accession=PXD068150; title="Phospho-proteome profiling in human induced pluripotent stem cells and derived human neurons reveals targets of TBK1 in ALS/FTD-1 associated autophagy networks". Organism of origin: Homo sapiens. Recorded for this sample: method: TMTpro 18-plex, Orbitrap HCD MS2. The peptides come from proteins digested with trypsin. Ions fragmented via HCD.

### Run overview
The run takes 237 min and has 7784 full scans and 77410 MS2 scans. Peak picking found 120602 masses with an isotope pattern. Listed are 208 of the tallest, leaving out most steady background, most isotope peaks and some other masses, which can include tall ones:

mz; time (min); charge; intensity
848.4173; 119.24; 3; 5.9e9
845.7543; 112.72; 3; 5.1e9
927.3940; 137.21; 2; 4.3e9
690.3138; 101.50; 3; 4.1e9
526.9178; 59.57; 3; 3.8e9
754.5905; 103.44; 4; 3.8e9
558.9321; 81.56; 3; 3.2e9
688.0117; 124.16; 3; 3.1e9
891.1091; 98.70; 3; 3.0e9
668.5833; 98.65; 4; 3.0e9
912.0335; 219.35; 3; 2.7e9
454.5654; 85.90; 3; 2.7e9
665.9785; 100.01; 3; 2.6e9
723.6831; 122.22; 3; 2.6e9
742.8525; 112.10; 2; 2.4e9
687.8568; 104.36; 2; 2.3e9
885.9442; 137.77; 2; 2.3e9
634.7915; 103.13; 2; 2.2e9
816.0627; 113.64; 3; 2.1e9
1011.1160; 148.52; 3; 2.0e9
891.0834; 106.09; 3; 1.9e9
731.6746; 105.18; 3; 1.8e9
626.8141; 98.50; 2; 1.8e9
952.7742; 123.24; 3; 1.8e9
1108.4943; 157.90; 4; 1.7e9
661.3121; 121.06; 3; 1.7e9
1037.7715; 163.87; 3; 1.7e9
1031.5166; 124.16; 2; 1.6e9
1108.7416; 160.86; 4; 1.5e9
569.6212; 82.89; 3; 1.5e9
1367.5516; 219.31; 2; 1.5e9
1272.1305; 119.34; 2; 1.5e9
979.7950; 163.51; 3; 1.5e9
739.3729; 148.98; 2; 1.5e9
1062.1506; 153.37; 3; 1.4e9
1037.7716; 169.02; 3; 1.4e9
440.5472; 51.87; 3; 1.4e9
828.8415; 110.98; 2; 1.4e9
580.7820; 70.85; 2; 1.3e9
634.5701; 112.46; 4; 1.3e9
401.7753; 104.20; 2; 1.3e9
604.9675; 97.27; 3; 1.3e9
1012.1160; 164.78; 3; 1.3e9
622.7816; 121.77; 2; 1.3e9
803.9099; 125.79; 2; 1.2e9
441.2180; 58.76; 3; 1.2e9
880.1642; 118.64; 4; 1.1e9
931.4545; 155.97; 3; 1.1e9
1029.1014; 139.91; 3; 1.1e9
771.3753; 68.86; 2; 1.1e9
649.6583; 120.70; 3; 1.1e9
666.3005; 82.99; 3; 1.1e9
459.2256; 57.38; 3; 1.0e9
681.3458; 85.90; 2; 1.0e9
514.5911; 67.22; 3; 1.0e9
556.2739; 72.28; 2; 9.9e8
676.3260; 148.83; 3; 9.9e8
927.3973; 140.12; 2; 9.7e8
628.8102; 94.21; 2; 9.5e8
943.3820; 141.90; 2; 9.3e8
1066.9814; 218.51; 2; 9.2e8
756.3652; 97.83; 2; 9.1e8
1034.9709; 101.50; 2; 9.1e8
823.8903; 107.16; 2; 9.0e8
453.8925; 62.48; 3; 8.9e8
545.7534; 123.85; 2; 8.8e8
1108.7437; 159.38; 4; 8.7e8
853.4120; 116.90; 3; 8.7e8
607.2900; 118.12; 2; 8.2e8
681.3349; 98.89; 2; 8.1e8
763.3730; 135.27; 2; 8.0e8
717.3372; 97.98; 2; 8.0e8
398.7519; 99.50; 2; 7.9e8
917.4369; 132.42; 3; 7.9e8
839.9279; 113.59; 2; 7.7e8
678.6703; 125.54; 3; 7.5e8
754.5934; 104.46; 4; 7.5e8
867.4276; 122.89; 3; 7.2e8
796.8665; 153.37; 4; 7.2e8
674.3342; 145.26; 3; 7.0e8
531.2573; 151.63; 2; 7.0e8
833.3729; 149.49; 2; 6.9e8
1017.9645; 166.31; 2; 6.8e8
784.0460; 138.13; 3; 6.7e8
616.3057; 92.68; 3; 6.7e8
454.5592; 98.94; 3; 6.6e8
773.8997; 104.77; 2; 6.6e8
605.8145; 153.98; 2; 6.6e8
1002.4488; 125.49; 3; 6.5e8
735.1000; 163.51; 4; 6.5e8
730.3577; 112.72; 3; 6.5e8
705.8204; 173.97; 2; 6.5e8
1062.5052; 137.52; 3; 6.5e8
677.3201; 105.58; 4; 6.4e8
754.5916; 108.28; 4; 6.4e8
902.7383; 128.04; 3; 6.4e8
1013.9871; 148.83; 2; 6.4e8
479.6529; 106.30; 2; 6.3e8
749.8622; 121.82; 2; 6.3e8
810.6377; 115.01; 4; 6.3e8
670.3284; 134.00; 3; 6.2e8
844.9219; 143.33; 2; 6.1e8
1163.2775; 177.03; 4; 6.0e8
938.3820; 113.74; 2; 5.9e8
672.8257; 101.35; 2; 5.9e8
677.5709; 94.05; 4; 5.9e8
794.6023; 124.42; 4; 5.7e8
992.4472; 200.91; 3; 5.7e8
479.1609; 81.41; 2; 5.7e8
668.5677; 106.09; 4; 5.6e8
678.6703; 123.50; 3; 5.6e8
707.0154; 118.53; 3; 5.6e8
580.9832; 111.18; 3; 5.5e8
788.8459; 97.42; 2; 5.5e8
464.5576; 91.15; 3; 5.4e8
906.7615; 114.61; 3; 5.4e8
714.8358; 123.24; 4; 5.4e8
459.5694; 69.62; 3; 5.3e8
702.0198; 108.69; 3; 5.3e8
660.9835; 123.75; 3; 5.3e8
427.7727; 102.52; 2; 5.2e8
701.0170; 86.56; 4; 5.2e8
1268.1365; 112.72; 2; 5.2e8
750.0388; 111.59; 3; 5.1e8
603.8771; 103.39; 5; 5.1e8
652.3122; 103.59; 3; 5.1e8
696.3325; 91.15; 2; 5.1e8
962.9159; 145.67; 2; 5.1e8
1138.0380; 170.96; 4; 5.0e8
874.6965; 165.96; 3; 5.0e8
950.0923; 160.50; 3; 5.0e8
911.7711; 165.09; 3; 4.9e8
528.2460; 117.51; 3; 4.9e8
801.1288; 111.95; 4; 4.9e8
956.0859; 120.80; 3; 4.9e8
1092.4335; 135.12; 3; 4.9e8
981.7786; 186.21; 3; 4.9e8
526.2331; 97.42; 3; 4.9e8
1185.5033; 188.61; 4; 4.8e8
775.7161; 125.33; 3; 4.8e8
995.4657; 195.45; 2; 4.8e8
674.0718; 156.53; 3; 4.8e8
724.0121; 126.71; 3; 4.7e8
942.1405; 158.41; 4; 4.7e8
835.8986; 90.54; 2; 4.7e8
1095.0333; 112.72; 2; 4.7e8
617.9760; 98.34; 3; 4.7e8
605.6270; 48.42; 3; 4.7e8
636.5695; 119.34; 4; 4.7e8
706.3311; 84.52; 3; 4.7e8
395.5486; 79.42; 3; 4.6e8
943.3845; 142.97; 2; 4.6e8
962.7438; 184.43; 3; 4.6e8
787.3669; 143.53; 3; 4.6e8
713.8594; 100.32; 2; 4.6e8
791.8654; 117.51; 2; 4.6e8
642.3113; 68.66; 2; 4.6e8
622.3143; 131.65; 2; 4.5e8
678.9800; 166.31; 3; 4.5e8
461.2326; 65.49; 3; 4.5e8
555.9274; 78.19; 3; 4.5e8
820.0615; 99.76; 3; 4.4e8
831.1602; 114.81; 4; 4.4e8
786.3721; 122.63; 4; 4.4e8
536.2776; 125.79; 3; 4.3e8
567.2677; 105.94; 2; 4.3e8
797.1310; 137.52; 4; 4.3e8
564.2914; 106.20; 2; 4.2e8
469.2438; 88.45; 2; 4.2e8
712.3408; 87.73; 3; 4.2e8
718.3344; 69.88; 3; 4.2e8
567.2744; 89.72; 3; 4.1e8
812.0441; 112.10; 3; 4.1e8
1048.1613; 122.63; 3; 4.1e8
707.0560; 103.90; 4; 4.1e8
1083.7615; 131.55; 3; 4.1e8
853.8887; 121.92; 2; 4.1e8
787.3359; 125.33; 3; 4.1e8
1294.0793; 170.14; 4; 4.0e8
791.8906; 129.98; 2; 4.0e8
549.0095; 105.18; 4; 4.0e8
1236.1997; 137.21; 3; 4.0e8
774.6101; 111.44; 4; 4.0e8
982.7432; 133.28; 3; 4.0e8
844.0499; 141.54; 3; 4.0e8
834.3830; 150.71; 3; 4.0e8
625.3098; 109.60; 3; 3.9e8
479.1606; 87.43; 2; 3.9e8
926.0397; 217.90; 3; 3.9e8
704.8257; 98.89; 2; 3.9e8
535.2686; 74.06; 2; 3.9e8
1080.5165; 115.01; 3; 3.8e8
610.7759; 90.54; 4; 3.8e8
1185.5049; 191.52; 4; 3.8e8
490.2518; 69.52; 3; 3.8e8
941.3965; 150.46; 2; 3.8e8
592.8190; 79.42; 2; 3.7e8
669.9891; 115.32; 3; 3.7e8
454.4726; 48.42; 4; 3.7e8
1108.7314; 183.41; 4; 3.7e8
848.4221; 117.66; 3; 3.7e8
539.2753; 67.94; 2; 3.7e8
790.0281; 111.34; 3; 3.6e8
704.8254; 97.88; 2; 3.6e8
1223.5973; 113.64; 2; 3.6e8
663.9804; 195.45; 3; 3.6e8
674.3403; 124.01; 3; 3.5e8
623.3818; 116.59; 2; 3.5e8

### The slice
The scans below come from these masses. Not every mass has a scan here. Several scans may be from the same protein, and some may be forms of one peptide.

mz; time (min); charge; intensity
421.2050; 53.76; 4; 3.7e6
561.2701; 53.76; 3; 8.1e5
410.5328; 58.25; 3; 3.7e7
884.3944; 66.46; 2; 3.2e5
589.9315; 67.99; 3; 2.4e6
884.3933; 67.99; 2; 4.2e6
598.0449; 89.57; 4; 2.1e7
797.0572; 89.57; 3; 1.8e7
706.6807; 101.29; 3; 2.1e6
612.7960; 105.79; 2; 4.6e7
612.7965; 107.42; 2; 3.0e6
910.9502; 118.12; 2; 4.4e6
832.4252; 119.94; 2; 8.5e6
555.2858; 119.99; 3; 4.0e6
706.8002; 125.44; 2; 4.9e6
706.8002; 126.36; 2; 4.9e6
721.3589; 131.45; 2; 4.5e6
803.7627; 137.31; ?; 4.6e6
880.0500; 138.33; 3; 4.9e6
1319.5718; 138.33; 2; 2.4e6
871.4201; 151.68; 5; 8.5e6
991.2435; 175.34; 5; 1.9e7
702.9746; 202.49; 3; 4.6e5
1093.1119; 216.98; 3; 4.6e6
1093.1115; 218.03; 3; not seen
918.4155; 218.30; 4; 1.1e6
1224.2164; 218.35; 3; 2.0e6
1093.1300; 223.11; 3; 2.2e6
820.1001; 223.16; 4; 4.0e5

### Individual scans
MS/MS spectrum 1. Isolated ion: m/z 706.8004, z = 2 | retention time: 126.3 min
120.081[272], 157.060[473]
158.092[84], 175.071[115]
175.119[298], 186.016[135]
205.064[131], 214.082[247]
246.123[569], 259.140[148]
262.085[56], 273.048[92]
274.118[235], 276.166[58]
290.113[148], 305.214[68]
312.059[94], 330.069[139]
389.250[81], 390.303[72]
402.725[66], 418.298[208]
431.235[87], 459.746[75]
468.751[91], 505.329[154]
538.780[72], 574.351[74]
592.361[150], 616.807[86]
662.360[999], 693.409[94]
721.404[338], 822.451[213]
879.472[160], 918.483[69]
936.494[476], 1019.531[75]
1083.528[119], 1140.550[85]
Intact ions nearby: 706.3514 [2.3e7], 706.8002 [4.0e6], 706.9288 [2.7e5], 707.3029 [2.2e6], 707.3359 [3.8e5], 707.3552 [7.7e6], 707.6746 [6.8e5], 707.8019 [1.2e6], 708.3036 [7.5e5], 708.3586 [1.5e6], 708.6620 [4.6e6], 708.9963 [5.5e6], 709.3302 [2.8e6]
Peak annotations:
mz,ion
175.071,y2-H3PO4
186.016,y1
262.085,internal GGM[Oxidation]
273.048,y2
305.214,intact tag
312.059,y3-H2O
330.069,y3
390.303,a1
418.298,b1
505.329,b2
574.351,b3-H2O
592.361,b3
693.409,a4
721.404,b4
822.451,b5
879.472,b6
918.483,b7-H2O
936.494,b7
1019.531,b8-CH4SO
1083.528,b8
1140.550,b9
Candidate: [TMTpro]-LSSETGGM[Oxidation]GSS[Phospho], probability 90%; or [TMTpro]-LSSETGGM[Oxidation]GS[Phospho]S, probability 10%
Too few site-determining ions to place the modification firmly.
Source protein: Poly(rC)-binding protein 2 (PCBP2, Q15366)

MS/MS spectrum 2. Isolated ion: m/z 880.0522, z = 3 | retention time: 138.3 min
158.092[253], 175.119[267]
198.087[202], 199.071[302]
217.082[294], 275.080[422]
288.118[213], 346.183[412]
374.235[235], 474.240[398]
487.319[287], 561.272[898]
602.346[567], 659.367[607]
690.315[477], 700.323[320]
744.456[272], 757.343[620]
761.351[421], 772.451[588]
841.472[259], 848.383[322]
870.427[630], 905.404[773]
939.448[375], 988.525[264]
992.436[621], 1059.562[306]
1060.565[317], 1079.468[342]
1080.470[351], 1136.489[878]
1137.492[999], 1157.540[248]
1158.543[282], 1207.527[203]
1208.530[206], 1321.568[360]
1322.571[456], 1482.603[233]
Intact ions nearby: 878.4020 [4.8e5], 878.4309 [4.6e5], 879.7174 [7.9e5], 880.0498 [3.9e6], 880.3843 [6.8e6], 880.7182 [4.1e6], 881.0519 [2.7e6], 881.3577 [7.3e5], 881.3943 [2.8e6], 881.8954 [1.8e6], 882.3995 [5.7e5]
Peak annotations:
mz,ion
158.092,y1-NH3
175.119,y1
199.071,internal SE-H2O
217.082,internal SE
275.080,internal C[Carbamidomethyl]GG
288.118,internal SEA
346.183,y4
474.240,y6
487.319,b2-H3PO4
561.272,y7
602.346,b3-H3PO4
659.367,b4-H3PO4
690.315,y8
700.323,b3
757.343,b4
761.351,y9
772.451,b5-H3PO4
848.383,y10
870.427,b5
905.404,y11
939.448,b6-H2O
988.525,b7-H3PO4
992.436,y12
1059.562,b8-H3PO4
1060.565,b8-H3PO4 isotope
1079.468,y13
1080.470,y13 isotope
1136.489,y14
1137.492,y14 isotope
1157.540,b8
1158.543,b8 isotope
1207.527,y15
1208.530,y15 isotope
1321.568,y17
1322.571,y17 isotope
Candidate: [TMTpro]-S[Phospho]LDGLSEAC[Carbamidomethyl]GGAGSSGSAESGAGGGR, probability 99%
Source protein: BLOC-1-related complex subunit 6 (BORCS6, Q96GS4)

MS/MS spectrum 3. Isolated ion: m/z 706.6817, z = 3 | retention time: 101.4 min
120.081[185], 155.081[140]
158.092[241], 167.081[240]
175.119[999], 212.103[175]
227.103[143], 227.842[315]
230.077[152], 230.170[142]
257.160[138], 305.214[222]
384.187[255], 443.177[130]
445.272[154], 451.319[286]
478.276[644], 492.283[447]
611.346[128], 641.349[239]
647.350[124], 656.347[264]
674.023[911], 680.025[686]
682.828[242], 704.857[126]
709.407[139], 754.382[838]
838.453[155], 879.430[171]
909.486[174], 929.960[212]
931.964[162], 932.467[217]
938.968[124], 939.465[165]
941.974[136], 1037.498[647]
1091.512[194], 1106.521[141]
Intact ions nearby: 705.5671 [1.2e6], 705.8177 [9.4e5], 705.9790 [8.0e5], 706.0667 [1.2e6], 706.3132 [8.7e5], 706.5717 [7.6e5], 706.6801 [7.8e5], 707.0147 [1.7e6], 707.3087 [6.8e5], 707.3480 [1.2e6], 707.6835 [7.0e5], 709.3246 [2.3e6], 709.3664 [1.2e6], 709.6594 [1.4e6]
Peak annotations:
mz,ion
155.081,internal PG
158.092,y1-NH3
175.119,y1
212.103,internal PGG
227.103,internal EP
305.214,intact tag
384.187,y3-NH3
492.283,b7-H3PO4^2+
674.023,precursor-H3PO4^3+
682.828,b10^2+
754.382,y8
1037.498,y11
1106.521,y12-H3PO4
Candidate: [TMTpro]-GPGLERS[Phospho]PGEPGGAAPER, probability 60%
Source protein: NAD-dependent protein deacetylase sirtuin-1 (SIRT1, Q96EB6), if the peptide is right

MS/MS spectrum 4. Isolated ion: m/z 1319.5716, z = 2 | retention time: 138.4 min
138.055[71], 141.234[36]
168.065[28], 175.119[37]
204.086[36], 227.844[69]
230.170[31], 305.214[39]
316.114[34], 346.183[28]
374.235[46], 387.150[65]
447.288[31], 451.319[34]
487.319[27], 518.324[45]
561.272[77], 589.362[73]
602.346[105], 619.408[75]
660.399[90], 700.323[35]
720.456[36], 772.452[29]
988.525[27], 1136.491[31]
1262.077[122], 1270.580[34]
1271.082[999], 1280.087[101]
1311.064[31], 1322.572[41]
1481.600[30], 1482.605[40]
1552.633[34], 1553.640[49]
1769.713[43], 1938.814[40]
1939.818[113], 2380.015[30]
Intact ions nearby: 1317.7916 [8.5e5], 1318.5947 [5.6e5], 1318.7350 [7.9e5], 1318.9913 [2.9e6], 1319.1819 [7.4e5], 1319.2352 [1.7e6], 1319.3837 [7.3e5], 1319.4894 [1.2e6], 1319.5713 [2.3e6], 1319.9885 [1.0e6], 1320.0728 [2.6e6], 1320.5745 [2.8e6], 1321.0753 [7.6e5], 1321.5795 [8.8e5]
The same neutral mass as scan 2, at another charge and at about the same time. The peaks in common include that scan's b3, y1, y4, y7 and y14.
Peak annotations:
mz,ion
175.119,y1
305.214,intact tag
346.183,y4
487.319,b2-H3PO4
561.272,y7
602.346,b3-H3PO4
700.323,b3
772.452,b5-H3PO4
988.525,b7-H3PO4
1136.491,y14
1270.580,precursor-H3PO4^2+
1311.064,precursor-NH3^2+
1481.600,y18
1482.605,y18 isotope
1552.633,y19
1553.640,y19 isotope
1938.814,y23
Candidate: [TMTpro]-S[Phospho]LDGLSEAC[Carbamidomethyl]GGAGSSGSAESGAGGGR, probability 90%
Source protein: BLOC-1-related complex subunit 6 (BORCS6, Q96GS4)

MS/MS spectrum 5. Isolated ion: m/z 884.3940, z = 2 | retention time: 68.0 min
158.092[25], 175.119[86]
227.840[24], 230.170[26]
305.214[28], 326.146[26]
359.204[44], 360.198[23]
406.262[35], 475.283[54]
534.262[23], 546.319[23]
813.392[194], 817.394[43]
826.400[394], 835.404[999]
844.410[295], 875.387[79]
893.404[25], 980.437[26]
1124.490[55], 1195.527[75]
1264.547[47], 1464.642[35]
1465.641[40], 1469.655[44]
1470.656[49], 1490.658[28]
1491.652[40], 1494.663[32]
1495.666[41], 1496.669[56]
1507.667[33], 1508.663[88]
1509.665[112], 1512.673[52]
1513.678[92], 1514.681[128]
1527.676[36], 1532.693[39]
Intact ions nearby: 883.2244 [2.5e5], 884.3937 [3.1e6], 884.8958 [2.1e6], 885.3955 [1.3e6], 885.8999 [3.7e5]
Peak annotations:
mz,ion
158.092,y1-NH3
175.119,y1
305.214,intact tag
360.198,y3
406.262,b1
475.283,b2-H3PO4
534.262,y5
546.319,b3-H3PO4
835.404,precursor-H3PO4^2+
875.387,b6
893.404,y9
980.437,y10
1124.490,y12
1195.527,y13
1264.547,y14-H3PO4
Candidate: [TMTpro]-TS[Phospho]AGSSSGTNSSGQR, probability 99%
Source protein: AF4/FMR2 family member 4 (AFF4, Q9UHB7)

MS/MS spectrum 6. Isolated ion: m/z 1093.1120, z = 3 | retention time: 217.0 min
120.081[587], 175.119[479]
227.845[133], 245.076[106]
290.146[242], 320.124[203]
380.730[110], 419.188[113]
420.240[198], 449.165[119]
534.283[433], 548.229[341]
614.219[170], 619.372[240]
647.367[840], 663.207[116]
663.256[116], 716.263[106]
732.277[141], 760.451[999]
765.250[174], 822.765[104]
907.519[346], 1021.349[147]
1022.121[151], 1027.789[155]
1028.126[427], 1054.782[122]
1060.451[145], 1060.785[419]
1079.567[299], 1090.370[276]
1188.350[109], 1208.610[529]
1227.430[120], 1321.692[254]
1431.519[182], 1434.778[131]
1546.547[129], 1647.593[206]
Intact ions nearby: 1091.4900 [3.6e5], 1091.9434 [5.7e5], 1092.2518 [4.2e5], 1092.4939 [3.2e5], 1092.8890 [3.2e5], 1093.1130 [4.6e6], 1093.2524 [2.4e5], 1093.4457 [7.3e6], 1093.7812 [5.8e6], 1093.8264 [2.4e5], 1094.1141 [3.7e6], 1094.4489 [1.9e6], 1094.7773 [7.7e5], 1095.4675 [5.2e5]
Peak annotations:
mz,ion
120.081,F immonium
175.119,y1
245.076,internal DE
290.146,y2
320.124,internal FGD
419.188,y3
420.240,b1
449.165,internal FGDE
534.283,b2
548.229,y4
619.372,a3
647.367,b3
663.207,y10-H3PO4^2+
663.256,y5
732.277,y6-H3PO4
760.451,b4
765.250,y12-H3PO4^2+
822.765,y13-H3PO4^2+
907.519,b5
1021.349,y8-H3PO4
1060.451,precursor-H3PO4^3+
1060.785,precursor-H3PO4^3+ isotope
1079.567,b7
1188.350,y9-H3PO4
1208.610,b8
1321.692,b9
1434.778,b10
Candidate: [TMTpro]-DNLLFGDEIITN[Deamidated]GFHS[Phospho]C[Carbamidomethyl]ES[Phospho]DEEDR, probability 90%
Source protein: NAD-dependent protein deacetylase sirtuin-1 (SIRT1, Q96EB6)

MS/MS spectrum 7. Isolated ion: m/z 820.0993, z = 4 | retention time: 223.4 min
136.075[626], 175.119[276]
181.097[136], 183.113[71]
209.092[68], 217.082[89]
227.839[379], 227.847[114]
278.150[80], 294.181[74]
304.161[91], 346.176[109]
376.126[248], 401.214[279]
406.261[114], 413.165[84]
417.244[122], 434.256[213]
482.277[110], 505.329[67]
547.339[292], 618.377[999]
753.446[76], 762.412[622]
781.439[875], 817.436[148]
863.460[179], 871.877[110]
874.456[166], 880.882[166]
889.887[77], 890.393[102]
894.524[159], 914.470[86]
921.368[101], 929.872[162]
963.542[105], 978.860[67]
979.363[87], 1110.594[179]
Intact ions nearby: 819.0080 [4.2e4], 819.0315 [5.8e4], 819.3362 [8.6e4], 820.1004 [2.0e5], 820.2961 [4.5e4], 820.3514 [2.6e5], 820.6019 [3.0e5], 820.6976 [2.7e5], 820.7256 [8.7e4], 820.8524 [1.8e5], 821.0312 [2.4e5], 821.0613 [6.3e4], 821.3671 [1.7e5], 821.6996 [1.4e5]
Peak annotations:
mz,ion
136.075,Y immonium
175.119,y1
217.082,internal SE
304.161,y2
376.126,internal PPT[Phospho]
401.214,y3
406.261,a1
434.256,b1
547.339,b2
618.377,b3
753.446,a4
781.439,b4
894.524,b5
963.542,b6-H2O
978.860,y16-H3PO4^2+
979.363,y16-H3PO4^2+ isotope
1110.594,b7
Candidate: [TMTpro]-ELAYLSELPPT[Phospho]PLHVS[Phospho]EDS[Phospho]SS[Phospho]PER, probability 25%; or [TMTpro]-ELAYLSELPPT[Phospho]PLHVS[Phospho]EDSS[Phospho]S[Phospho]PER, probability 20%; or [TMTpro]-ELAYLSELPPT[Phospho]PLHVSEDS[Phospho]S[Phospho]S[Phospho]PER, probability 20%; or [TMTpro]-ELAYLSELPPTPLHVS[Phospho]EDS[Phospho]S[Phospho]S[Phospho]PER, probability 15%
Too few site-determining ions to place the modification firmly.
Source protein: NAD-dependent protein deacetylase sirtuin-1 (SIRT1, Q96EB6), if the peptide is right

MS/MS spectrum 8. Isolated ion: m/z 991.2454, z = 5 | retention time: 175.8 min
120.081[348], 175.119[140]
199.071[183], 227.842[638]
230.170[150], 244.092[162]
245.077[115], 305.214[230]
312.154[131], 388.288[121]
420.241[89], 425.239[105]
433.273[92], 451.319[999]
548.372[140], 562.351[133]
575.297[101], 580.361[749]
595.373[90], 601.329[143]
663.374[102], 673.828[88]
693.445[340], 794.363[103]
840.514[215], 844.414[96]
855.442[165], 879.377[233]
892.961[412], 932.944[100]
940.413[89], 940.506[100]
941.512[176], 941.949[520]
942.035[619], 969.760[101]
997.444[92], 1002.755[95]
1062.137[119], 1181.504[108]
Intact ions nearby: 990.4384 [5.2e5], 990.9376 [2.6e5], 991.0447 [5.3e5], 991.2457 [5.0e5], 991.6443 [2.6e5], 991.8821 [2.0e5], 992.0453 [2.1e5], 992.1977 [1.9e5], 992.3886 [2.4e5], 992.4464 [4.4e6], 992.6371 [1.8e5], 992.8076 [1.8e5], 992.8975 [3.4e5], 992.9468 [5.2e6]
Peak annotations:
mz,ion
120.081,F immonium
305.214,intact tag
451.319,y1
562.351,y2-H2O
580.361,y2
663.374,b3
673.828,b9-H3PO4^2+
693.445,y3
840.514,y4
Candidate: [TMTpro]-RSDVQEES[Phospho]EGSDTDDNK[TMTpro]DS[Phospho]AAFEDNEVQDEFLEK[TMTpro] selected as M+2, probability 20%; or [TMTpro]-RSDVQEES[Phospho]EGS[Phospho]DTDDNK[TMTpro]DSAAFEDNEVQDEFLEK[TMTpro] selected as M+2, probability 15%; or [TMTpro]-RSDVQEES[Phospho]EGSDT[Phospho]DDNK[TMTpro]DSAAFEDNEVQDEFLEK[TMTpro] selected as M+2, probability 10%
Too few site-determining ions to place the modification firmly.
Source protein: Tyrosine-protein kinase BAZ1B (BAZ1B, Q9UIG0), if the peptide is right

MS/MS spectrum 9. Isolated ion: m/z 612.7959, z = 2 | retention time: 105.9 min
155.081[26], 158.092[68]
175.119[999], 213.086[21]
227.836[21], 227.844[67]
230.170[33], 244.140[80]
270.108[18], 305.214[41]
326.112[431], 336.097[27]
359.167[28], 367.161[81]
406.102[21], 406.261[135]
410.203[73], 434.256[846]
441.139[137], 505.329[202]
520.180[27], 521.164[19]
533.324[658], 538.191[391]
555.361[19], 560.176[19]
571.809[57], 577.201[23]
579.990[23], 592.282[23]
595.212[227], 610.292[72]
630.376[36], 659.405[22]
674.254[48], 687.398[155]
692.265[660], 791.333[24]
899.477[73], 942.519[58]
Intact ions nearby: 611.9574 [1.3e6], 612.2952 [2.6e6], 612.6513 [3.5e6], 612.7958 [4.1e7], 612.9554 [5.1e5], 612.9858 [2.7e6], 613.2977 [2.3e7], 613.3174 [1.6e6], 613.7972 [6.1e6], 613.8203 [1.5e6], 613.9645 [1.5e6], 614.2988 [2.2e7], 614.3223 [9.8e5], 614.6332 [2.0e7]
Peak annotations:
mz,ion
155.081,internal PG
158.092,y1-NH3
175.119,y1
213.086,internal PD
270.108,internal GPD
305.214,intact tag
326.112,y2
367.161,internal PGPD
406.261,a1
434.256,b1
441.139,y3
505.329,a2
520.180,y4-H2O
521.164,y4-NH3
533.324,b2
538.191,y4
577.201,y5-H2O
595.212,y5
630.376,b3
659.405,a4
674.254,y6-H2O
687.398,b4
692.265,y6
791.333,y7
899.477,b6
Candidate: [TMTpro]-EVPGPDC[Trioxidation]R, probability 90%
Source protein: Fascin (FSCN1, Q16658)

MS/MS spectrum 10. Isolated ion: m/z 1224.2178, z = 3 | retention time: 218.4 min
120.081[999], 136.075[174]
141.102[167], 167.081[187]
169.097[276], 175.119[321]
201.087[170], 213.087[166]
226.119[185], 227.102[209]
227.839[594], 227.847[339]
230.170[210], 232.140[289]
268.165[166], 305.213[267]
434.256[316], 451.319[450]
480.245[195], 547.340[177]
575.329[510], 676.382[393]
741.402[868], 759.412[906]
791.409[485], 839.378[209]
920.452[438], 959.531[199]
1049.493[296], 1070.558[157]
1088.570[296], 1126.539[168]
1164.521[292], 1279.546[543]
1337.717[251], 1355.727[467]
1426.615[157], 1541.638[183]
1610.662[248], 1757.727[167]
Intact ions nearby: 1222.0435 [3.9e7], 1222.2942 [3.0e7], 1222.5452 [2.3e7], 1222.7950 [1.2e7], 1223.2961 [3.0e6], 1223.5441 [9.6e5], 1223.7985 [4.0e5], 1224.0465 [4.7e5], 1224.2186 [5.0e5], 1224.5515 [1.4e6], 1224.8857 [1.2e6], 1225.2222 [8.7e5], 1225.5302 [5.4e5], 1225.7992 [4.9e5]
Peak annotations:
mz,ion
120.081,F immonium
141.102,internal PA-CO
169.097,internal PA
175.119,y1
201.087,internal AE
232.140,y2
268.165,internal PAV
305.213,intact tag
434.256,b1
547.340,b2
575.329,y5
676.382,b3
741.402,y7-H2O
759.412,y7
791.409,b4
920.452,b5
959.531,y9
1049.493,b6
1070.558,y10-H2O
1088.570,y10
1164.521,b7
1279.546,b8
1337.717,y13-H2O
1355.727,y13
1426.615,b9
1541.638,b10
1610.662,b11-H3PO4
1757.727,b12-H3PO4
Candidate: [TMTpro]-ELEDEEDDFDS[Phospho]FIAEM[Oxidation]PAVETVPSPFVGR, probability 95%
Source protein: FHF complex subunit HOOK-interacting protein 1A (FHIP1A, Q05DH4)

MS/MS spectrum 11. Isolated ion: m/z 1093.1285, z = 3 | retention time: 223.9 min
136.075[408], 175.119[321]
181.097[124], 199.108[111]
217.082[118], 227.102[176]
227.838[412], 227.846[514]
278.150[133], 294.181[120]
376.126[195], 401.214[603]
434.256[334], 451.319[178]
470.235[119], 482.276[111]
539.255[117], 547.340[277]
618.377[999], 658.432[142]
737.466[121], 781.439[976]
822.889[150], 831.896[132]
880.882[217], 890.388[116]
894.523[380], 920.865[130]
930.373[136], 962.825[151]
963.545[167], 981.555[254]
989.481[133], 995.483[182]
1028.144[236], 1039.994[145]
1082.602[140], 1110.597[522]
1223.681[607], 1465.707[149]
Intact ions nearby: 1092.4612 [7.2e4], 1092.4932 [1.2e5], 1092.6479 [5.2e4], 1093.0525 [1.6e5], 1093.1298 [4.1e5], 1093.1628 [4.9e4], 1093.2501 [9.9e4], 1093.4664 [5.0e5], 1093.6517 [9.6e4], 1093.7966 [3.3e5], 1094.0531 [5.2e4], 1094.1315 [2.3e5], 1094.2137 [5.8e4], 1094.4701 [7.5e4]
Peak annotations:
mz,ion
136.075,Y immonium
175.119,y1
181.097,internal PT-H2O
199.108,internal PT
217.082,internal SE
227.102,internal PE
401.214,y3
434.256,b1
470.235,y4-H3PO4
547.340,b2
618.377,b3
781.439,b4
894.523,b5
963.545,b6-H2O
981.555,b6
1082.602,a7
1110.597,b7
1223.681,b8
Candidate: [TMTpro]-ELAYLSELPPTPLHVS[Phospho]EDS[Phospho]S[Phospho]S[Phospho]PER, probability 40%; or [TMTpro]-ELAYLSELPPT[Phospho]PLHVS[Phospho]EDS[Phospho]SS[Phospho]PER, probability 20%; or [TMTpro]-ELAYLSELPPT[Phospho]PLHVS[Phospho]EDSS[Phospho]S[Phospho]PER, probability 15%; or [TMTpro]-ELAYLSELPPT[Phospho]PLHVSEDS[Phospho]S[Phospho]S[Phospho]PER, probability 10%
Too few site-determining ions to place the modification firmly.
Source protein: NAD-dependent protein deacetylase sirtuin-1 (SIRT1, Q96EB6)

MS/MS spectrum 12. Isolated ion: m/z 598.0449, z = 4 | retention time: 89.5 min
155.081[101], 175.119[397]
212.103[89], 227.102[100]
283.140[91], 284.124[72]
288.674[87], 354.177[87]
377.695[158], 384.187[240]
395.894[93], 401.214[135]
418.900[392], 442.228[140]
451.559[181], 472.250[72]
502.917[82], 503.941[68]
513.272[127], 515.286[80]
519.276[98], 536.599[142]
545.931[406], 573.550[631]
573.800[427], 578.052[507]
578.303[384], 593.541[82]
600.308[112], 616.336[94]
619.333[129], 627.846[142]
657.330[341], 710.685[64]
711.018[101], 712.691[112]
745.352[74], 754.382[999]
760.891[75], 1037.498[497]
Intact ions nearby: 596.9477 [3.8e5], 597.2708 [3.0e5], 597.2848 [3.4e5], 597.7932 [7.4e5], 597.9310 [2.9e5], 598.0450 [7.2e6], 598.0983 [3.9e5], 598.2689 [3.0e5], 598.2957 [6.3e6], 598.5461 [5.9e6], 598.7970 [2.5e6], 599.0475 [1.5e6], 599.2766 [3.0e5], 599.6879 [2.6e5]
Peak annotations:
mz,ion
155.081,internal GP
175.119,y1
212.103,internal GPG
227.102,internal EP
283.140,internal PGGA
284.124,internal PGE
288.674,b2^2+
354.177,internal PGGAA
377.695,y8^2+
384.187,y3-NH3
395.894,b8^3+
401.214,y3
451.559,b9^3+
472.250,y4
502.917,b11^3+
515.286,b7^2+
545.931,b12^3+
573.550,precursor-H3PO4^4+
573.800,precursor-H3PO4^4+ isotope
593.541,precursor-H2O^4+
600.308,y6
616.336,b3-NH3
627.846,b9-H3PO4^2+
657.330,y7
745.352,b11-NH3^2+
754.382,y8
1037.498,y11
Candidate: [TMTpro]-RDGPGLERS[Phospho]PGEPGGAAPER, probability 99%
Source protein: NAD-dependent protein deacetylase sirtuin-1 (SIRT1, Q96EB6)

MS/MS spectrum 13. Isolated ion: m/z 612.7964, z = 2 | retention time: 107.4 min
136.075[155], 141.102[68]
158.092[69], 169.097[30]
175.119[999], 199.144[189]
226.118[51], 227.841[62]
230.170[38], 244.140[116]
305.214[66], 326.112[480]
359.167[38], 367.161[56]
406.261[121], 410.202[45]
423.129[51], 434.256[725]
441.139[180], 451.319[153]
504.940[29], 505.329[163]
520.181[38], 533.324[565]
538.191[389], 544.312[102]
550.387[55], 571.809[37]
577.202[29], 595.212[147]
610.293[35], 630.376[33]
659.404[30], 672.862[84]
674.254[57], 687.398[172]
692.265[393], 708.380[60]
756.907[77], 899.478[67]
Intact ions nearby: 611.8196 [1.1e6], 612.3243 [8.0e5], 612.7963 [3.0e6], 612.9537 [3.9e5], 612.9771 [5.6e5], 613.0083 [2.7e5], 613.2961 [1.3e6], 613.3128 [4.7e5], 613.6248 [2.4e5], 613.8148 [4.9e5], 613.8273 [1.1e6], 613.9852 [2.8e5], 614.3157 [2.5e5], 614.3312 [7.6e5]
Same precursor as scan 9, but 2 min later. Shared peaks include scan 9's b4, b6, y1, y2, y3, y4, y5 and y6.
Peak annotations:
mz,ion
158.092,y1-NH3
175.119,y1
305.214,intact tag
326.112,y2
367.161,internal PGPD
406.261,a1
423.129,y3-H2O
434.256,b1
441.139,y3
505.329,a2
520.181,y4-H2O
533.324,b2
538.191,y4
577.202,y5-H2O
595.212,y5
630.376,b3
659.404,a4
674.254,y6-H2O
687.398,b4
692.265,y6
899.478,b6
Candidate: [TMTpro]-EVPGPDC[Trioxidation]R, probability 90%
Source protein: Fascin (FSCN1, Q16658)

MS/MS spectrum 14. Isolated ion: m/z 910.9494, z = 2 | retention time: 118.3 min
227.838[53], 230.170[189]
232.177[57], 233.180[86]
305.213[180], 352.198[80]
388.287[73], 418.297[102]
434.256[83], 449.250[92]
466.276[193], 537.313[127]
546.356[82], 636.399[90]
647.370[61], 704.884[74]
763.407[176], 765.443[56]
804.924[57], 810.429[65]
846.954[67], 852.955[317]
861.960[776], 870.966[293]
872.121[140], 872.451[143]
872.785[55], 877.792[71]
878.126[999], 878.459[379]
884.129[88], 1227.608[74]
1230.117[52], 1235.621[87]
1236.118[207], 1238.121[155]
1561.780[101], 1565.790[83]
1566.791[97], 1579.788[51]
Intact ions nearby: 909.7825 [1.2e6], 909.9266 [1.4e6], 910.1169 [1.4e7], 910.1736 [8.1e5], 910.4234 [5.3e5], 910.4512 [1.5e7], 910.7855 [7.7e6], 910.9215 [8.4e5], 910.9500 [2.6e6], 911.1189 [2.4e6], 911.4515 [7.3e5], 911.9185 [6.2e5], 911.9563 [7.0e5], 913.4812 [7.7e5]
Peak annotations:
mz,ion
305.213,intact tag
352.198,y3-NH3
418.297,b1
449.250,y4-NH3
466.276,y4
537.313,y5
546.356,b2
763.407,y7
Candidate: [TMTpro]-LQS[Phospho]SQEPEAPPPR selected as M+1, probability 85%
Source protein: Melanoma-associated antigen D2 (MAGED2, Q9UNF1)

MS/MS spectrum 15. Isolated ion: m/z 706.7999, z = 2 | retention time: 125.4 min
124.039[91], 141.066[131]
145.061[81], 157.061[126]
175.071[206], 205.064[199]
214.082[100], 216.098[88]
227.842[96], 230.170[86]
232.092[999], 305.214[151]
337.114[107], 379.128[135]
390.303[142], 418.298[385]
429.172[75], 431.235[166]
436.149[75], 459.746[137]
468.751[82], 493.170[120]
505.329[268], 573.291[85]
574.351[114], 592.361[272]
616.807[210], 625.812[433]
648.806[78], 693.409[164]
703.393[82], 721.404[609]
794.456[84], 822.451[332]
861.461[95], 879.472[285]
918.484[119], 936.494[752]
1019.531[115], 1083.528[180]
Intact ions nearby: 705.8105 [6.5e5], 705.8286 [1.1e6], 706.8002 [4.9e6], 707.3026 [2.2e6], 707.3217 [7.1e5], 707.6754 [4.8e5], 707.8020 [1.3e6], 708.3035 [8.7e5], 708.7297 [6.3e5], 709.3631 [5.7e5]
The same precursor as scan 1. A modification may sit on another residue here, which would move the fragments between the two sites. Shared peaks include that scan's b1, b2, b3, b4, b5, b6, b7 and b8.
Peak annotations:
mz,ion
175.071,y2-H3PO4
205.064,internal GM[Oxidation]
216.098,internal TGG
232.092,y3-H3PO4
305.214,intact tag
379.128,y4-H3PO4
390.303,a1
418.298,b1
436.149,y5-H3PO4
493.170,y6-H3PO4
505.329,b2
574.351,b3-H2O
592.361,b3
693.409,a4
703.393,b4-H2O
721.404,b4
794.456,a5
822.451,b5
861.461,b6-H2O
879.472,b6
918.484,b7-H2O
936.494,b7
1019.531,b8-CH4SO
1083.528,b8
Candidate: [TMTpro]-LSSETGGM[Oxidation]GS[Phospho]S, probability 55%; or [TMTpro]-LSSETGGM[Oxidation]GSS[Phospho], probability 45%
Too few site-determining ions to place the modification firmly.
Source protein: Poly(rC)-binding protein 2 (PCBP2, Q15366)

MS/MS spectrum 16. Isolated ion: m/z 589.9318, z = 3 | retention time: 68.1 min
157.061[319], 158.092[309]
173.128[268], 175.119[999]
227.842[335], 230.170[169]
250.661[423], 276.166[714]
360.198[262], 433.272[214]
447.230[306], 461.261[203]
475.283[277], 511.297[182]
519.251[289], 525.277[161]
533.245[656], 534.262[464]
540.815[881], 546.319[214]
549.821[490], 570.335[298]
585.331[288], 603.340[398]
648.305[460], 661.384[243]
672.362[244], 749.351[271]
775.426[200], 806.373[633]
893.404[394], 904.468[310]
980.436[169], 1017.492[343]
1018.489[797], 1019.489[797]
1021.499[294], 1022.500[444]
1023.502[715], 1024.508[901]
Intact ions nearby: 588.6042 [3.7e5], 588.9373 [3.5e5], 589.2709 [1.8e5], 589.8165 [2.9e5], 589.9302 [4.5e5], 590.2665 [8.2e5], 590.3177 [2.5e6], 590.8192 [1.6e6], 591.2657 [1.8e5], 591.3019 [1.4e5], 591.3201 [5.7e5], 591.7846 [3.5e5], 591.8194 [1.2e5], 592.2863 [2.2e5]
The same neutral mass as scan 5, in a different charge state and at about the same time. Shared peaks include that scan's y1, y3, y5, y9 and y10.
Peak annotations:
mz,ion
158.092,y1-NH3
175.119,y1
360.198,y3
447.230,y4
475.283,b2-H3PO4
534.262,y5
546.319,b3-H3PO4
603.340,b4-H3PO4
648.305,y6
749.351,y7
806.373,y8
893.404,y9
980.436,y10
1022.500,b9-H3PO4
Candidate: [TMTpro]-TS[Phospho]AGSSSGTNSSGQR, probability 50%; or [TMTpro]-T[Phospho]SAGSSSGTNSSGQR, probability 50%
Too few site-determining ions to place the modification firmly.
Source protein: AF4/FMR2 family member 4 (AFF4, Q9UHB7)
Looks chimeric with: [TMTpro]-QVENETR, charge 2, m/z 590.32; its peaks: y2 276.166, y4 519.251, b3 661.384, b4 775.426, b5 904.468

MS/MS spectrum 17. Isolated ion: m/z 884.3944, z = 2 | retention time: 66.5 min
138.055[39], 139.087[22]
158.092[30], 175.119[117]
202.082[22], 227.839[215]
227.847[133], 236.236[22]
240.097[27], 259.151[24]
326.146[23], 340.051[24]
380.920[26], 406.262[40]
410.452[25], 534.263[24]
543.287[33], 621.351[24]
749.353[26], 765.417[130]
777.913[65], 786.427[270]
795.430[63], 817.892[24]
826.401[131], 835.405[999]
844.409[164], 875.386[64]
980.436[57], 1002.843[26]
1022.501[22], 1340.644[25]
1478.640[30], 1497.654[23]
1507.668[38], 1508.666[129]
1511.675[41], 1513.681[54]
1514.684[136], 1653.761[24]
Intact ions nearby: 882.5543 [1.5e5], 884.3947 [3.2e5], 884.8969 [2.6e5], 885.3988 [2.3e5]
Same precursor as scan 5, but 2 min earlier. A modification may sit on another residue here, which would move the fragments between the two sites. The peaks in common include scan 5's b1, b6, y1, y5 and y10.
Peak annotations:
mz,ion
158.092,y1-NH3
175.119,y1
202.082,internal NS
406.262,b1
534.263,y5
621.351,b4
749.353,y7
835.405,precursor-H3PO4^2+
875.386,b6
980.436,y10
1022.501,b9-H3PO4
Candidate: [TMTpro]-TSAGS[Phospho]SSGTNSSGQR, probability 85%; or [TMTpro]-TSAGSSS[Phospho]GTNSSGQR, probability 10%
Too few site-determining ions to place the modification firmly.
Source protein: AF4/FMR2 family member 4 (AFF4, Q9UHB7)

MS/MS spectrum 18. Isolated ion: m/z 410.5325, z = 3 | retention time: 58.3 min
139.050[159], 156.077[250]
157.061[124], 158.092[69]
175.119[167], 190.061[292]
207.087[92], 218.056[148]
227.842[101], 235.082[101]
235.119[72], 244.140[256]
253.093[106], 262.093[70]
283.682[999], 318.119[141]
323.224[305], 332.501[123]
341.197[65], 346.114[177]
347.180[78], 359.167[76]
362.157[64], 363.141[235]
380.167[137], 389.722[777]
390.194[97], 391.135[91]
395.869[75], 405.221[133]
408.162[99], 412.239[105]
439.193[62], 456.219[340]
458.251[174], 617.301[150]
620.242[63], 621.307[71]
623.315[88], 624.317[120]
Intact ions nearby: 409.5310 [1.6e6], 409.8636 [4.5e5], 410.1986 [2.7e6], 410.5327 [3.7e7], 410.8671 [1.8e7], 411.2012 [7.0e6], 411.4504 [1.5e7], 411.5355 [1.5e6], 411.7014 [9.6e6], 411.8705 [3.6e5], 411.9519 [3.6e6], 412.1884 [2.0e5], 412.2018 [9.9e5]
Peak annotations: no assignments
Candidate: no peptide assigned

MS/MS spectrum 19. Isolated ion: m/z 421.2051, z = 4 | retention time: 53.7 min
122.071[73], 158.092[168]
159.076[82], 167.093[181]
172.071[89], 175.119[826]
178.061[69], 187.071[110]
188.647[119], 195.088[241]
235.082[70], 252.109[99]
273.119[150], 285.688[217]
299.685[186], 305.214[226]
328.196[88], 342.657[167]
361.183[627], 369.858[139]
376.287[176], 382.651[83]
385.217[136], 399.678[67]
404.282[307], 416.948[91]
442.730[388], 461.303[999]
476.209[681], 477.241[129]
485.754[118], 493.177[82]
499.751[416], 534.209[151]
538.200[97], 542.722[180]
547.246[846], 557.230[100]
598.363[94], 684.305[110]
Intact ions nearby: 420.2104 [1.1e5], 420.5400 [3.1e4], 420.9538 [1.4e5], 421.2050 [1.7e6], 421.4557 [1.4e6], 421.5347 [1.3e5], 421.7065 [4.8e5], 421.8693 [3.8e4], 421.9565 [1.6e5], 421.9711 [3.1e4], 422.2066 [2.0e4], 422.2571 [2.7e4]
Peak annotations:
mz,ion
158.092,y1-NH3
159.076,internal AD-CO
167.093,internal GH-CO
172.071,internal GN
175.119,y1
187.071,internal AD
195.088,internal GH
252.109,internal NH
273.119,y2-NH3
299.685,b3^2+
305.214,intact tag
328.196,b4^2+
342.657,y6^2+
361.183,y3
376.287,a1
385.217,b5^2+
399.678,y7^2+
404.282,b1
416.948,precursor-NH3^4+
442.730,b6^2+
461.303,b2
476.209,y4
499.751,b7^2+
534.209,y10-NH3^2+
542.722,y10^2+
547.246,y5
598.363,b3
684.305,y6
Candidate: [TMTpro]-VGHGNDNHADADR, probability 99%
Source protein: Phosphatidylinositol-3-phosphate phosphatase MTMR1 (MTMR1, Q13613)

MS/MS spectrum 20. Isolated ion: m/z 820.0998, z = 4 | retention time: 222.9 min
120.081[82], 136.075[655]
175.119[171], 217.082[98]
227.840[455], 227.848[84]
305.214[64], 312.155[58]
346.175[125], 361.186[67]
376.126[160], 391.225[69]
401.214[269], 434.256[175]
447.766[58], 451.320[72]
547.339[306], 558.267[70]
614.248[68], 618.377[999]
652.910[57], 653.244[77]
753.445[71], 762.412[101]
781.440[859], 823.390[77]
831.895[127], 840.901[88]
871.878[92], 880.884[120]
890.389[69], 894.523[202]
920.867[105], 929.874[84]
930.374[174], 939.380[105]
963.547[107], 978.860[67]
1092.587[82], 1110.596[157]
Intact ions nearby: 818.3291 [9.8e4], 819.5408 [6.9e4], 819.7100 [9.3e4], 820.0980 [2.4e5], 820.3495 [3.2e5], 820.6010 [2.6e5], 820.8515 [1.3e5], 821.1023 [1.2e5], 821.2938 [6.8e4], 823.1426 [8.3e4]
Peak annotations:
mz,ion
136.075,Y immonium
175.119,y1
217.082,internal SE
305.214,intact tag
376.126,internal PPT[Phospho]
401.214,y3
434.256,b1
547.339,b2
618.377,b3
753.445,a4
781.440,b4
894.523,b5
963.547,b6-H2O
978.860,y16-H3PO4^2+
1092.587,b7-H2O
1110.596,b7
Candidate: [TMTpro]-ELAYLSELPPT[Phospho]PLHVS[Phospho]EDS[Phospho]SS[Phospho]PER, probability 25%; or [TMTpro]-ELAYLSELPPT[Phospho]PLHVS[Phospho]EDSS[Phospho]S[Phospho]PER, probability 20%; or [TMTpro]-ELAYLSELPPT[Phospho]PLHVSEDS[Phospho]S[Phospho]S[Phospho]PER, probability 20%; or [TMTpro]-ELAYLSELPPTPLHVS[Phospho]EDS[Phospho]S[Phospho]S[Phospho]PER, probability 15%
Too few site-determining ions to place the modification firmly.
Source protein: NAD-dependent protein deacetylase sirtuin-1 (SIRT1, Q96EB6), if the peptide is right

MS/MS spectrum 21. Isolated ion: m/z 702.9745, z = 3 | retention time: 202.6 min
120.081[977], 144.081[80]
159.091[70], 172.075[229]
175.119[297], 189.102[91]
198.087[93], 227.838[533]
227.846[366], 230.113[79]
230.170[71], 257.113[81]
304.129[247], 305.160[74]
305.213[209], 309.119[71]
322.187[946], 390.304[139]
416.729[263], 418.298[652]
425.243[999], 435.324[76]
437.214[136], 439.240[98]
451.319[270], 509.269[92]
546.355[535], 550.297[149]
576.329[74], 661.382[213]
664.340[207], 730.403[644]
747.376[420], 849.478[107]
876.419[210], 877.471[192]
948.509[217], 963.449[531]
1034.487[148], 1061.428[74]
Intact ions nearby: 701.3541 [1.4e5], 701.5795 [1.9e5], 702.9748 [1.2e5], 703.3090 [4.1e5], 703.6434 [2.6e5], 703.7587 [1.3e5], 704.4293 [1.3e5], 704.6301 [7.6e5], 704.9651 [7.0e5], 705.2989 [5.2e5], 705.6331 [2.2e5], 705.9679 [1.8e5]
Peak annotations:
mz,ion
120.081,F immonium
175.119,y1
305.160,y2-NH3
305.213,intact tag
322.187,y2
390.304,a1
418.298,b1
437.214,y3
546.355,b2
550.297,y4
661.382,b3
664.340,y5
730.403,b4-H3PO4
747.376,y6-H3PO4
876.419,y7-H3PO4
877.471,b5-H3PO4
948.509,b6-H3PO4
963.449,y8-H3PO4
1034.487,y9-H3PO4
1061.428,y8
Candidate: [TMTpro]-LQDS[Phospho]FASET[Phospho]NLDFR, probability 99%
Source protein: Nuclear pore complex protein Nup205 (NUP205, Q92621)

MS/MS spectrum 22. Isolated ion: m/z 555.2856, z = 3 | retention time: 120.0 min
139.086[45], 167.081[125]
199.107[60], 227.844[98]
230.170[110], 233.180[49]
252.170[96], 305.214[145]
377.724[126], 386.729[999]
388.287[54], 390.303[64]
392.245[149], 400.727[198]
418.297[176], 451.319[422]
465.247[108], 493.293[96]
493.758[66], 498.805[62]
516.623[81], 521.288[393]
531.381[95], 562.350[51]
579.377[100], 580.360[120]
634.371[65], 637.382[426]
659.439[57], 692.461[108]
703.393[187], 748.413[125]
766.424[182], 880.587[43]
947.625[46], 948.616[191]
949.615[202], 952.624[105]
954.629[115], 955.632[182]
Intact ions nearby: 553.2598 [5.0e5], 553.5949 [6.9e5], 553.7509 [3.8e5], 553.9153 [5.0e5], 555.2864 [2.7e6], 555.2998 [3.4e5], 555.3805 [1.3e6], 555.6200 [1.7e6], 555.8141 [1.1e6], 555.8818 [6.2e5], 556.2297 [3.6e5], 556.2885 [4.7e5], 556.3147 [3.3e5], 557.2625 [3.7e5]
Peak annotations:
mz,ion
305.214,intact tag
392.245,b1
451.319,y1
493.293,a2
521.288,b2
562.350,y2-H2O
580.360,y2
634.371,b3
637.382,y3
703.393,b4-H3PO4
748.413,y4-H2O
766.424,y4
Candidate: [TMTpro]-SEIS[Phospho]PEGEK[TMTpro], probability 99%
Source protein: Serine/threonine-protein kinase Nek1 (NEK1, Q96PY6)

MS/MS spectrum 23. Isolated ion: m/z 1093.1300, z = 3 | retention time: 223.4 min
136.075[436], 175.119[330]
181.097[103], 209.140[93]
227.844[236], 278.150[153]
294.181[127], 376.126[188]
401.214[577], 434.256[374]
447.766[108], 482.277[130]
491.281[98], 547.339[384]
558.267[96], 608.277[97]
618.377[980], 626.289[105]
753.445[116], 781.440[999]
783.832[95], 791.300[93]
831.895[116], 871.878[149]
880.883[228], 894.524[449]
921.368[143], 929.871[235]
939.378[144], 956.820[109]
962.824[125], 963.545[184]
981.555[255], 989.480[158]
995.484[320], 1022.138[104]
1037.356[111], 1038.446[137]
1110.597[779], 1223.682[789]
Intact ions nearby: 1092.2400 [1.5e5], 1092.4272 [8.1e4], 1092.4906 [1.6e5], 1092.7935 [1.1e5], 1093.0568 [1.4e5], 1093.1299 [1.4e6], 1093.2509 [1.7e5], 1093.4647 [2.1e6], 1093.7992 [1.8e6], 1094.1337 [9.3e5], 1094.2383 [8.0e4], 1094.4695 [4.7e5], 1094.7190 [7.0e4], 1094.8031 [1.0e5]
Peak annotations:
mz,ion
136.075,Y immonium
175.119,y1
376.126,internal PPT[Phospho]
401.214,y3
434.256,b1
547.339,b2
618.377,b3
753.445,a4
781.440,b4
791.300,y13-H3PO4^2+
894.524,b5
963.545,b6-H2O
981.555,b6
1110.597,b7
1223.682,b8
Candidate: [TMTpro]-ELAYLSELPPT[Phospho]PLHVS[Phospho]EDS[Phospho]SS[Phospho]PER, probability 35%; or [TMTpro]-ELAYLSELPPT[Phospho]PLHVS[Phospho]EDSS[Phospho]S[Phospho]PER, probability 20%; or [TMTpro]-ELAYLSELPPT[Phospho]PLHVSEDS[Phospho]S[Phospho]S[Phospho]PER, probability 20%; or [TMTpro]-ELAYLSELPPTPLHVS[Phospho]EDS[Phospho]S[Phospho]S[Phospho]PER, probability 5%
Too few site-determining ions to place the modification firmly.
Source protein: NAD-dependent protein deacetylase sirtuin-1 (SIRT1, Q96EB6)

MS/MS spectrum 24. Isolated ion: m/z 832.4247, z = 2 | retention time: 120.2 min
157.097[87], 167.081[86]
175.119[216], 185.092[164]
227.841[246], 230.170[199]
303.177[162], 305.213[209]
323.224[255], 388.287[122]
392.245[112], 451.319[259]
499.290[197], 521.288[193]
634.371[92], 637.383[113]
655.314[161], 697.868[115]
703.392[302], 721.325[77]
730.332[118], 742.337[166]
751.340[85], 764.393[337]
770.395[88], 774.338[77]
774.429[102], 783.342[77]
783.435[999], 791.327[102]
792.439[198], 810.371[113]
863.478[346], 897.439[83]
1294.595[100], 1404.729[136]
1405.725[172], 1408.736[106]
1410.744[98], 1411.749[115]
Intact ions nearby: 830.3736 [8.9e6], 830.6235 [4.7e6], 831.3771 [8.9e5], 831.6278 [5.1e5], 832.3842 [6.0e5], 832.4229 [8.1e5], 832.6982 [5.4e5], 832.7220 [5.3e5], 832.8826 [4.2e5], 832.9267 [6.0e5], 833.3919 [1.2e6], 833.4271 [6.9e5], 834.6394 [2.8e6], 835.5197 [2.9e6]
Same neutral mass as scan 22, at another charge and at about the same time. Shared peaks include scan 22's b1, b2, b3, y1 and y3.
Peak annotations:
mz,ion
305.213,intact tag
392.245,b1
451.319,y1
521.288,b2
634.371,b3
637.383,y3
703.392,b4-H3PO4
783.435,precursor-H3PO4^2+
863.478,y5
Candidate: [TMTpro]-SEIS[Phospho]PEGEK[TMTpro], probability 99%
Source protein: Serine/threonine-protein kinase Nek1 (NEK1, Q96PY6)

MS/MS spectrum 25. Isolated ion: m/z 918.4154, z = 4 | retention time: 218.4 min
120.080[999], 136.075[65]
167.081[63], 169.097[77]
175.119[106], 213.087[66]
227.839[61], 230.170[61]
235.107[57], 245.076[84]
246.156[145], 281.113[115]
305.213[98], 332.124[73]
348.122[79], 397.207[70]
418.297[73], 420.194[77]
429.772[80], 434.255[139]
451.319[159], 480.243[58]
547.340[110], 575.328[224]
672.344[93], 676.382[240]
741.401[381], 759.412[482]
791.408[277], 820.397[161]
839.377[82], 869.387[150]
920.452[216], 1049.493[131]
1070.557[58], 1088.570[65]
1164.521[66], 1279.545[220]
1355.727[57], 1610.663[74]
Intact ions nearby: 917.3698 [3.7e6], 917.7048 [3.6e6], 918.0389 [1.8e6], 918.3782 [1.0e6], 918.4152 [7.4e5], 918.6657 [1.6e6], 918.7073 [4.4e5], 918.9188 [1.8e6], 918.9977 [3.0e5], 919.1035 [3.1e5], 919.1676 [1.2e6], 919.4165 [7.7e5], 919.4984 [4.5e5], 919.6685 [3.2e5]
Same neutral mass as scan 10, at another charge and at about the same time. The peaks in common include scan 10's b6, b7, b8, y1, y5, y7, y10 and y13.
Peak annotations:
mz,ion
120.080,F immonium
169.097,internal PA
175.119,y1
245.076,internal ED
305.213,intact tag
348.122,internal AEM[Oxidation]
397.207,internal PAVE
434.255,b1
547.340,b2
575.328,y5
676.382,b3
741.401,y7-H2O
759.412,y7
791.408,b4
920.452,b5
1049.493,b6
1070.557,y10-H2O
1088.570,y10
1164.521,b7
1279.545,b8
1355.727,y13
1610.663,b11-H3PO4
Candidate: [TMTpro]-ELEDEEDDFDS[Phospho]FIAEM[Oxidation]PAVETVPSPFVGR, probability 70%; or [TMTpro]-ELEDEEDDFDSFIAEM[Oxidation]PAVETVPS[Phospho]PFVGR, probability 25%
Too few site-determining ions to place the modification firmly.
Source protein: FHF complex subunit HOOK-interacting protein 1A (FHIP1A, Q05DH4)

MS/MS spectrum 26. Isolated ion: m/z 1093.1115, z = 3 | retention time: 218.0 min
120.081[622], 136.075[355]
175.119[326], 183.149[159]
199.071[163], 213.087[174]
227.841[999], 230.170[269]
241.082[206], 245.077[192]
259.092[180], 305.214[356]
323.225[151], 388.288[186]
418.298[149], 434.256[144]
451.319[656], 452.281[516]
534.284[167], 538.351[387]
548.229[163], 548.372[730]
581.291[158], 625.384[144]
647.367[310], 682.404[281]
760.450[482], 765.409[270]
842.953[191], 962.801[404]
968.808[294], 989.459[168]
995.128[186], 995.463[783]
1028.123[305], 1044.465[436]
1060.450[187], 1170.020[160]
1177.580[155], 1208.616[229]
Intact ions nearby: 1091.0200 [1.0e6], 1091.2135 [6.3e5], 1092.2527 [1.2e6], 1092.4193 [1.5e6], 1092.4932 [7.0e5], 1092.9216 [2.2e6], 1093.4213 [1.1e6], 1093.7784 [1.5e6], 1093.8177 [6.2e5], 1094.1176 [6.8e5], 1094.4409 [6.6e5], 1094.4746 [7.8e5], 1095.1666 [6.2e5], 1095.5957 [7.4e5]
Peak annotations:
mz,ion
120.081,F immonium
175.119,y1
305.214,intact tag
534.284,b2
548.229,y4
647.367,b3
760.450,b4
1060.450,precursor-H3PO4^3+
1208.616,b8
Candidate: [TMTpro]-DNLLFGDEIIT[Phospho]N[Deamidated]GFHS[Phospho]C[Carbamidomethyl]ESDEEDR, probability 45%; or [TMTpro]-DNLLFGDEIITNGFHS[Phospho]C[Carbamidomethyl]ES[Phospho]DEEDR selected as M+1, probability 10%
Source protein: NAD-dependent protein deacetylase sirtuin-1 (SIRT1, Q96EB6), if the peptide is right

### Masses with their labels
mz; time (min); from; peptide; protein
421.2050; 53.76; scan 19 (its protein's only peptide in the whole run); [TMTpro]-VGHGNDNHADADR; MTMR1 (rests on one peptide)
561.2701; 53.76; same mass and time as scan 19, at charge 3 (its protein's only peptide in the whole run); [TMTpro]-VGHGNDNHADADR; MTMR1 (rests on one peptide)
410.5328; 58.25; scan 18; unassigned; -
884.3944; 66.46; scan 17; [TMTpro]-TSAGS[Phospho]SSGTNSSGQR (site uncertain); AFF4
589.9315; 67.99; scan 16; [TMTpro]-TS[Phospho]AGSSSGTNSSGQR (site uncertain); AFF4
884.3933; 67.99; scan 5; [TMTpro]-TS[Phospho]AGSSSGTNSSGQR; AFF4
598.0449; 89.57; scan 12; [TMTpro]-RDGPGLERS[Phospho]PGEPGGAAPER; SIRT1
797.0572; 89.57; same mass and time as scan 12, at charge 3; [TMTpro]-RDGPGLERS[Phospho]PGEPGGAAPER; SIRT1
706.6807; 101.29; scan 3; [TMTpro]-GPGLERS[Phospho]PGEPGGAAPER (uncertain); SIRT1, if the peptide is right
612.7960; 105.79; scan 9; [TMTpro]-EVPGPDC[Trioxidation]R; FSCN1
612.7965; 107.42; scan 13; [TMTpro]-EVPGPDC[Trioxidation]R; FSCN1
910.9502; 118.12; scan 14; [TMTpro]-LQS[Phospho]SQEPEAPPPR selected as M+1; MAGED2
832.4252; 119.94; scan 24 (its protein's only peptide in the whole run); [TMTpro]-SEIS[Phospho]PEGEK[TMTpro]; NEK1 (rests on one peptide)
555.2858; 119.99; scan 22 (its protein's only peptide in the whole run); [TMTpro]-SEIS[Phospho]PEGEK[TMTpro]; NEK1 (rests on one peptide)
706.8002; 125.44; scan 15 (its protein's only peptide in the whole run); [TMTpro]-LSSETGGM[Oxidation]GS[Phospho]S (site uncertain); PCBP2 (rests on one peptide)
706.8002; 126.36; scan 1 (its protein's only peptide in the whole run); [TMTpro]-LSSETGGM[Oxidation]GSS[Phospho] (site uncertain); PCBP2 (rests on one peptide)
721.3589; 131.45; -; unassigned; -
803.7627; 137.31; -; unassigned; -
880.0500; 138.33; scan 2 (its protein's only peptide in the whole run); [TMTpro]-S[Phospho]LDGLSEAC[Carbamidomethyl]GGAGSSGSAESGAGGGR; BORCS6 (rests on one peptide)
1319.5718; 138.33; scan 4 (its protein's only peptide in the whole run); [TMTpro]-S[Phospho]LDGLSEAC[Carbamidomethyl]GGAGSSGSAESGAGGGR; BORCS6 (rests on one peptide)
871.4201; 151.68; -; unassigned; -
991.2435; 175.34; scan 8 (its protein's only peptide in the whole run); [TMTpro]-RSDVQEES[Phospho]EGSDTDDNK[TMTpro]DS[Phospho]AAFEDNEVQDEFLEK[TMTpro] selected as M+2 (only a guess); BAZ1B, if the peptide is right (rests on one peptide)
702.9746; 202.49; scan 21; [TMTpro]-LQDS[Phospho]FASET[Phospho]NLDFR; NUP205
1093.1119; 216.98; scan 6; [TMTpro]-DNLLFGDEIITN[Deamidated]GFHS[Phospho]C[Carbamidomethyl]ES[Phospho]DEEDR; SIRT1
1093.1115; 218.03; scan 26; [TMTpro]-DNLLFGDEIIT[Phospho]N[Deamidated]GFHS[Phospho]C[Carbamidomethyl]ESDEEDR (only a guess); SIRT1, if the peptide is right
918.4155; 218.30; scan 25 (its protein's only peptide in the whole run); [TMTpro]-ELEDEEDDFDS[Phospho]FIAEM[Oxidation]PAVETVPSPFVGR (site uncertain); FHIP1A (rests on one peptide)
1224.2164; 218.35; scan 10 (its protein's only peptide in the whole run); [TMTpro]-ELEDEEDDFDS[Phospho]FIAEM[Oxidation]PAVETVPSPFVGR; FHIP1A (rests on one peptide)
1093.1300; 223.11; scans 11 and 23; [TMTpro]-ELAYLSELPPTPLHVS[Phospho]EDS[Phospho]S[Phospho]S[Phospho]PER (site uncertain); SIRT1
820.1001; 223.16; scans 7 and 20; [TMTpro]-ELAYLSELPPT[Phospho]PLHVS[Phospho]EDS[Phospho]SS[Phospho]PER (only a guess); SIRT1, if the peptide is right

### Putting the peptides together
- Scans 6, 11, 12 and 23: 3 peptides of NAD-dependent protein deacetylase sirtuin-1 (SIRT1, Q96EB6). These scans cover residues 39-58, 144-167 and 520-543 of its 747 residues. Scans 3, 7, 20 and 26 may belong here too.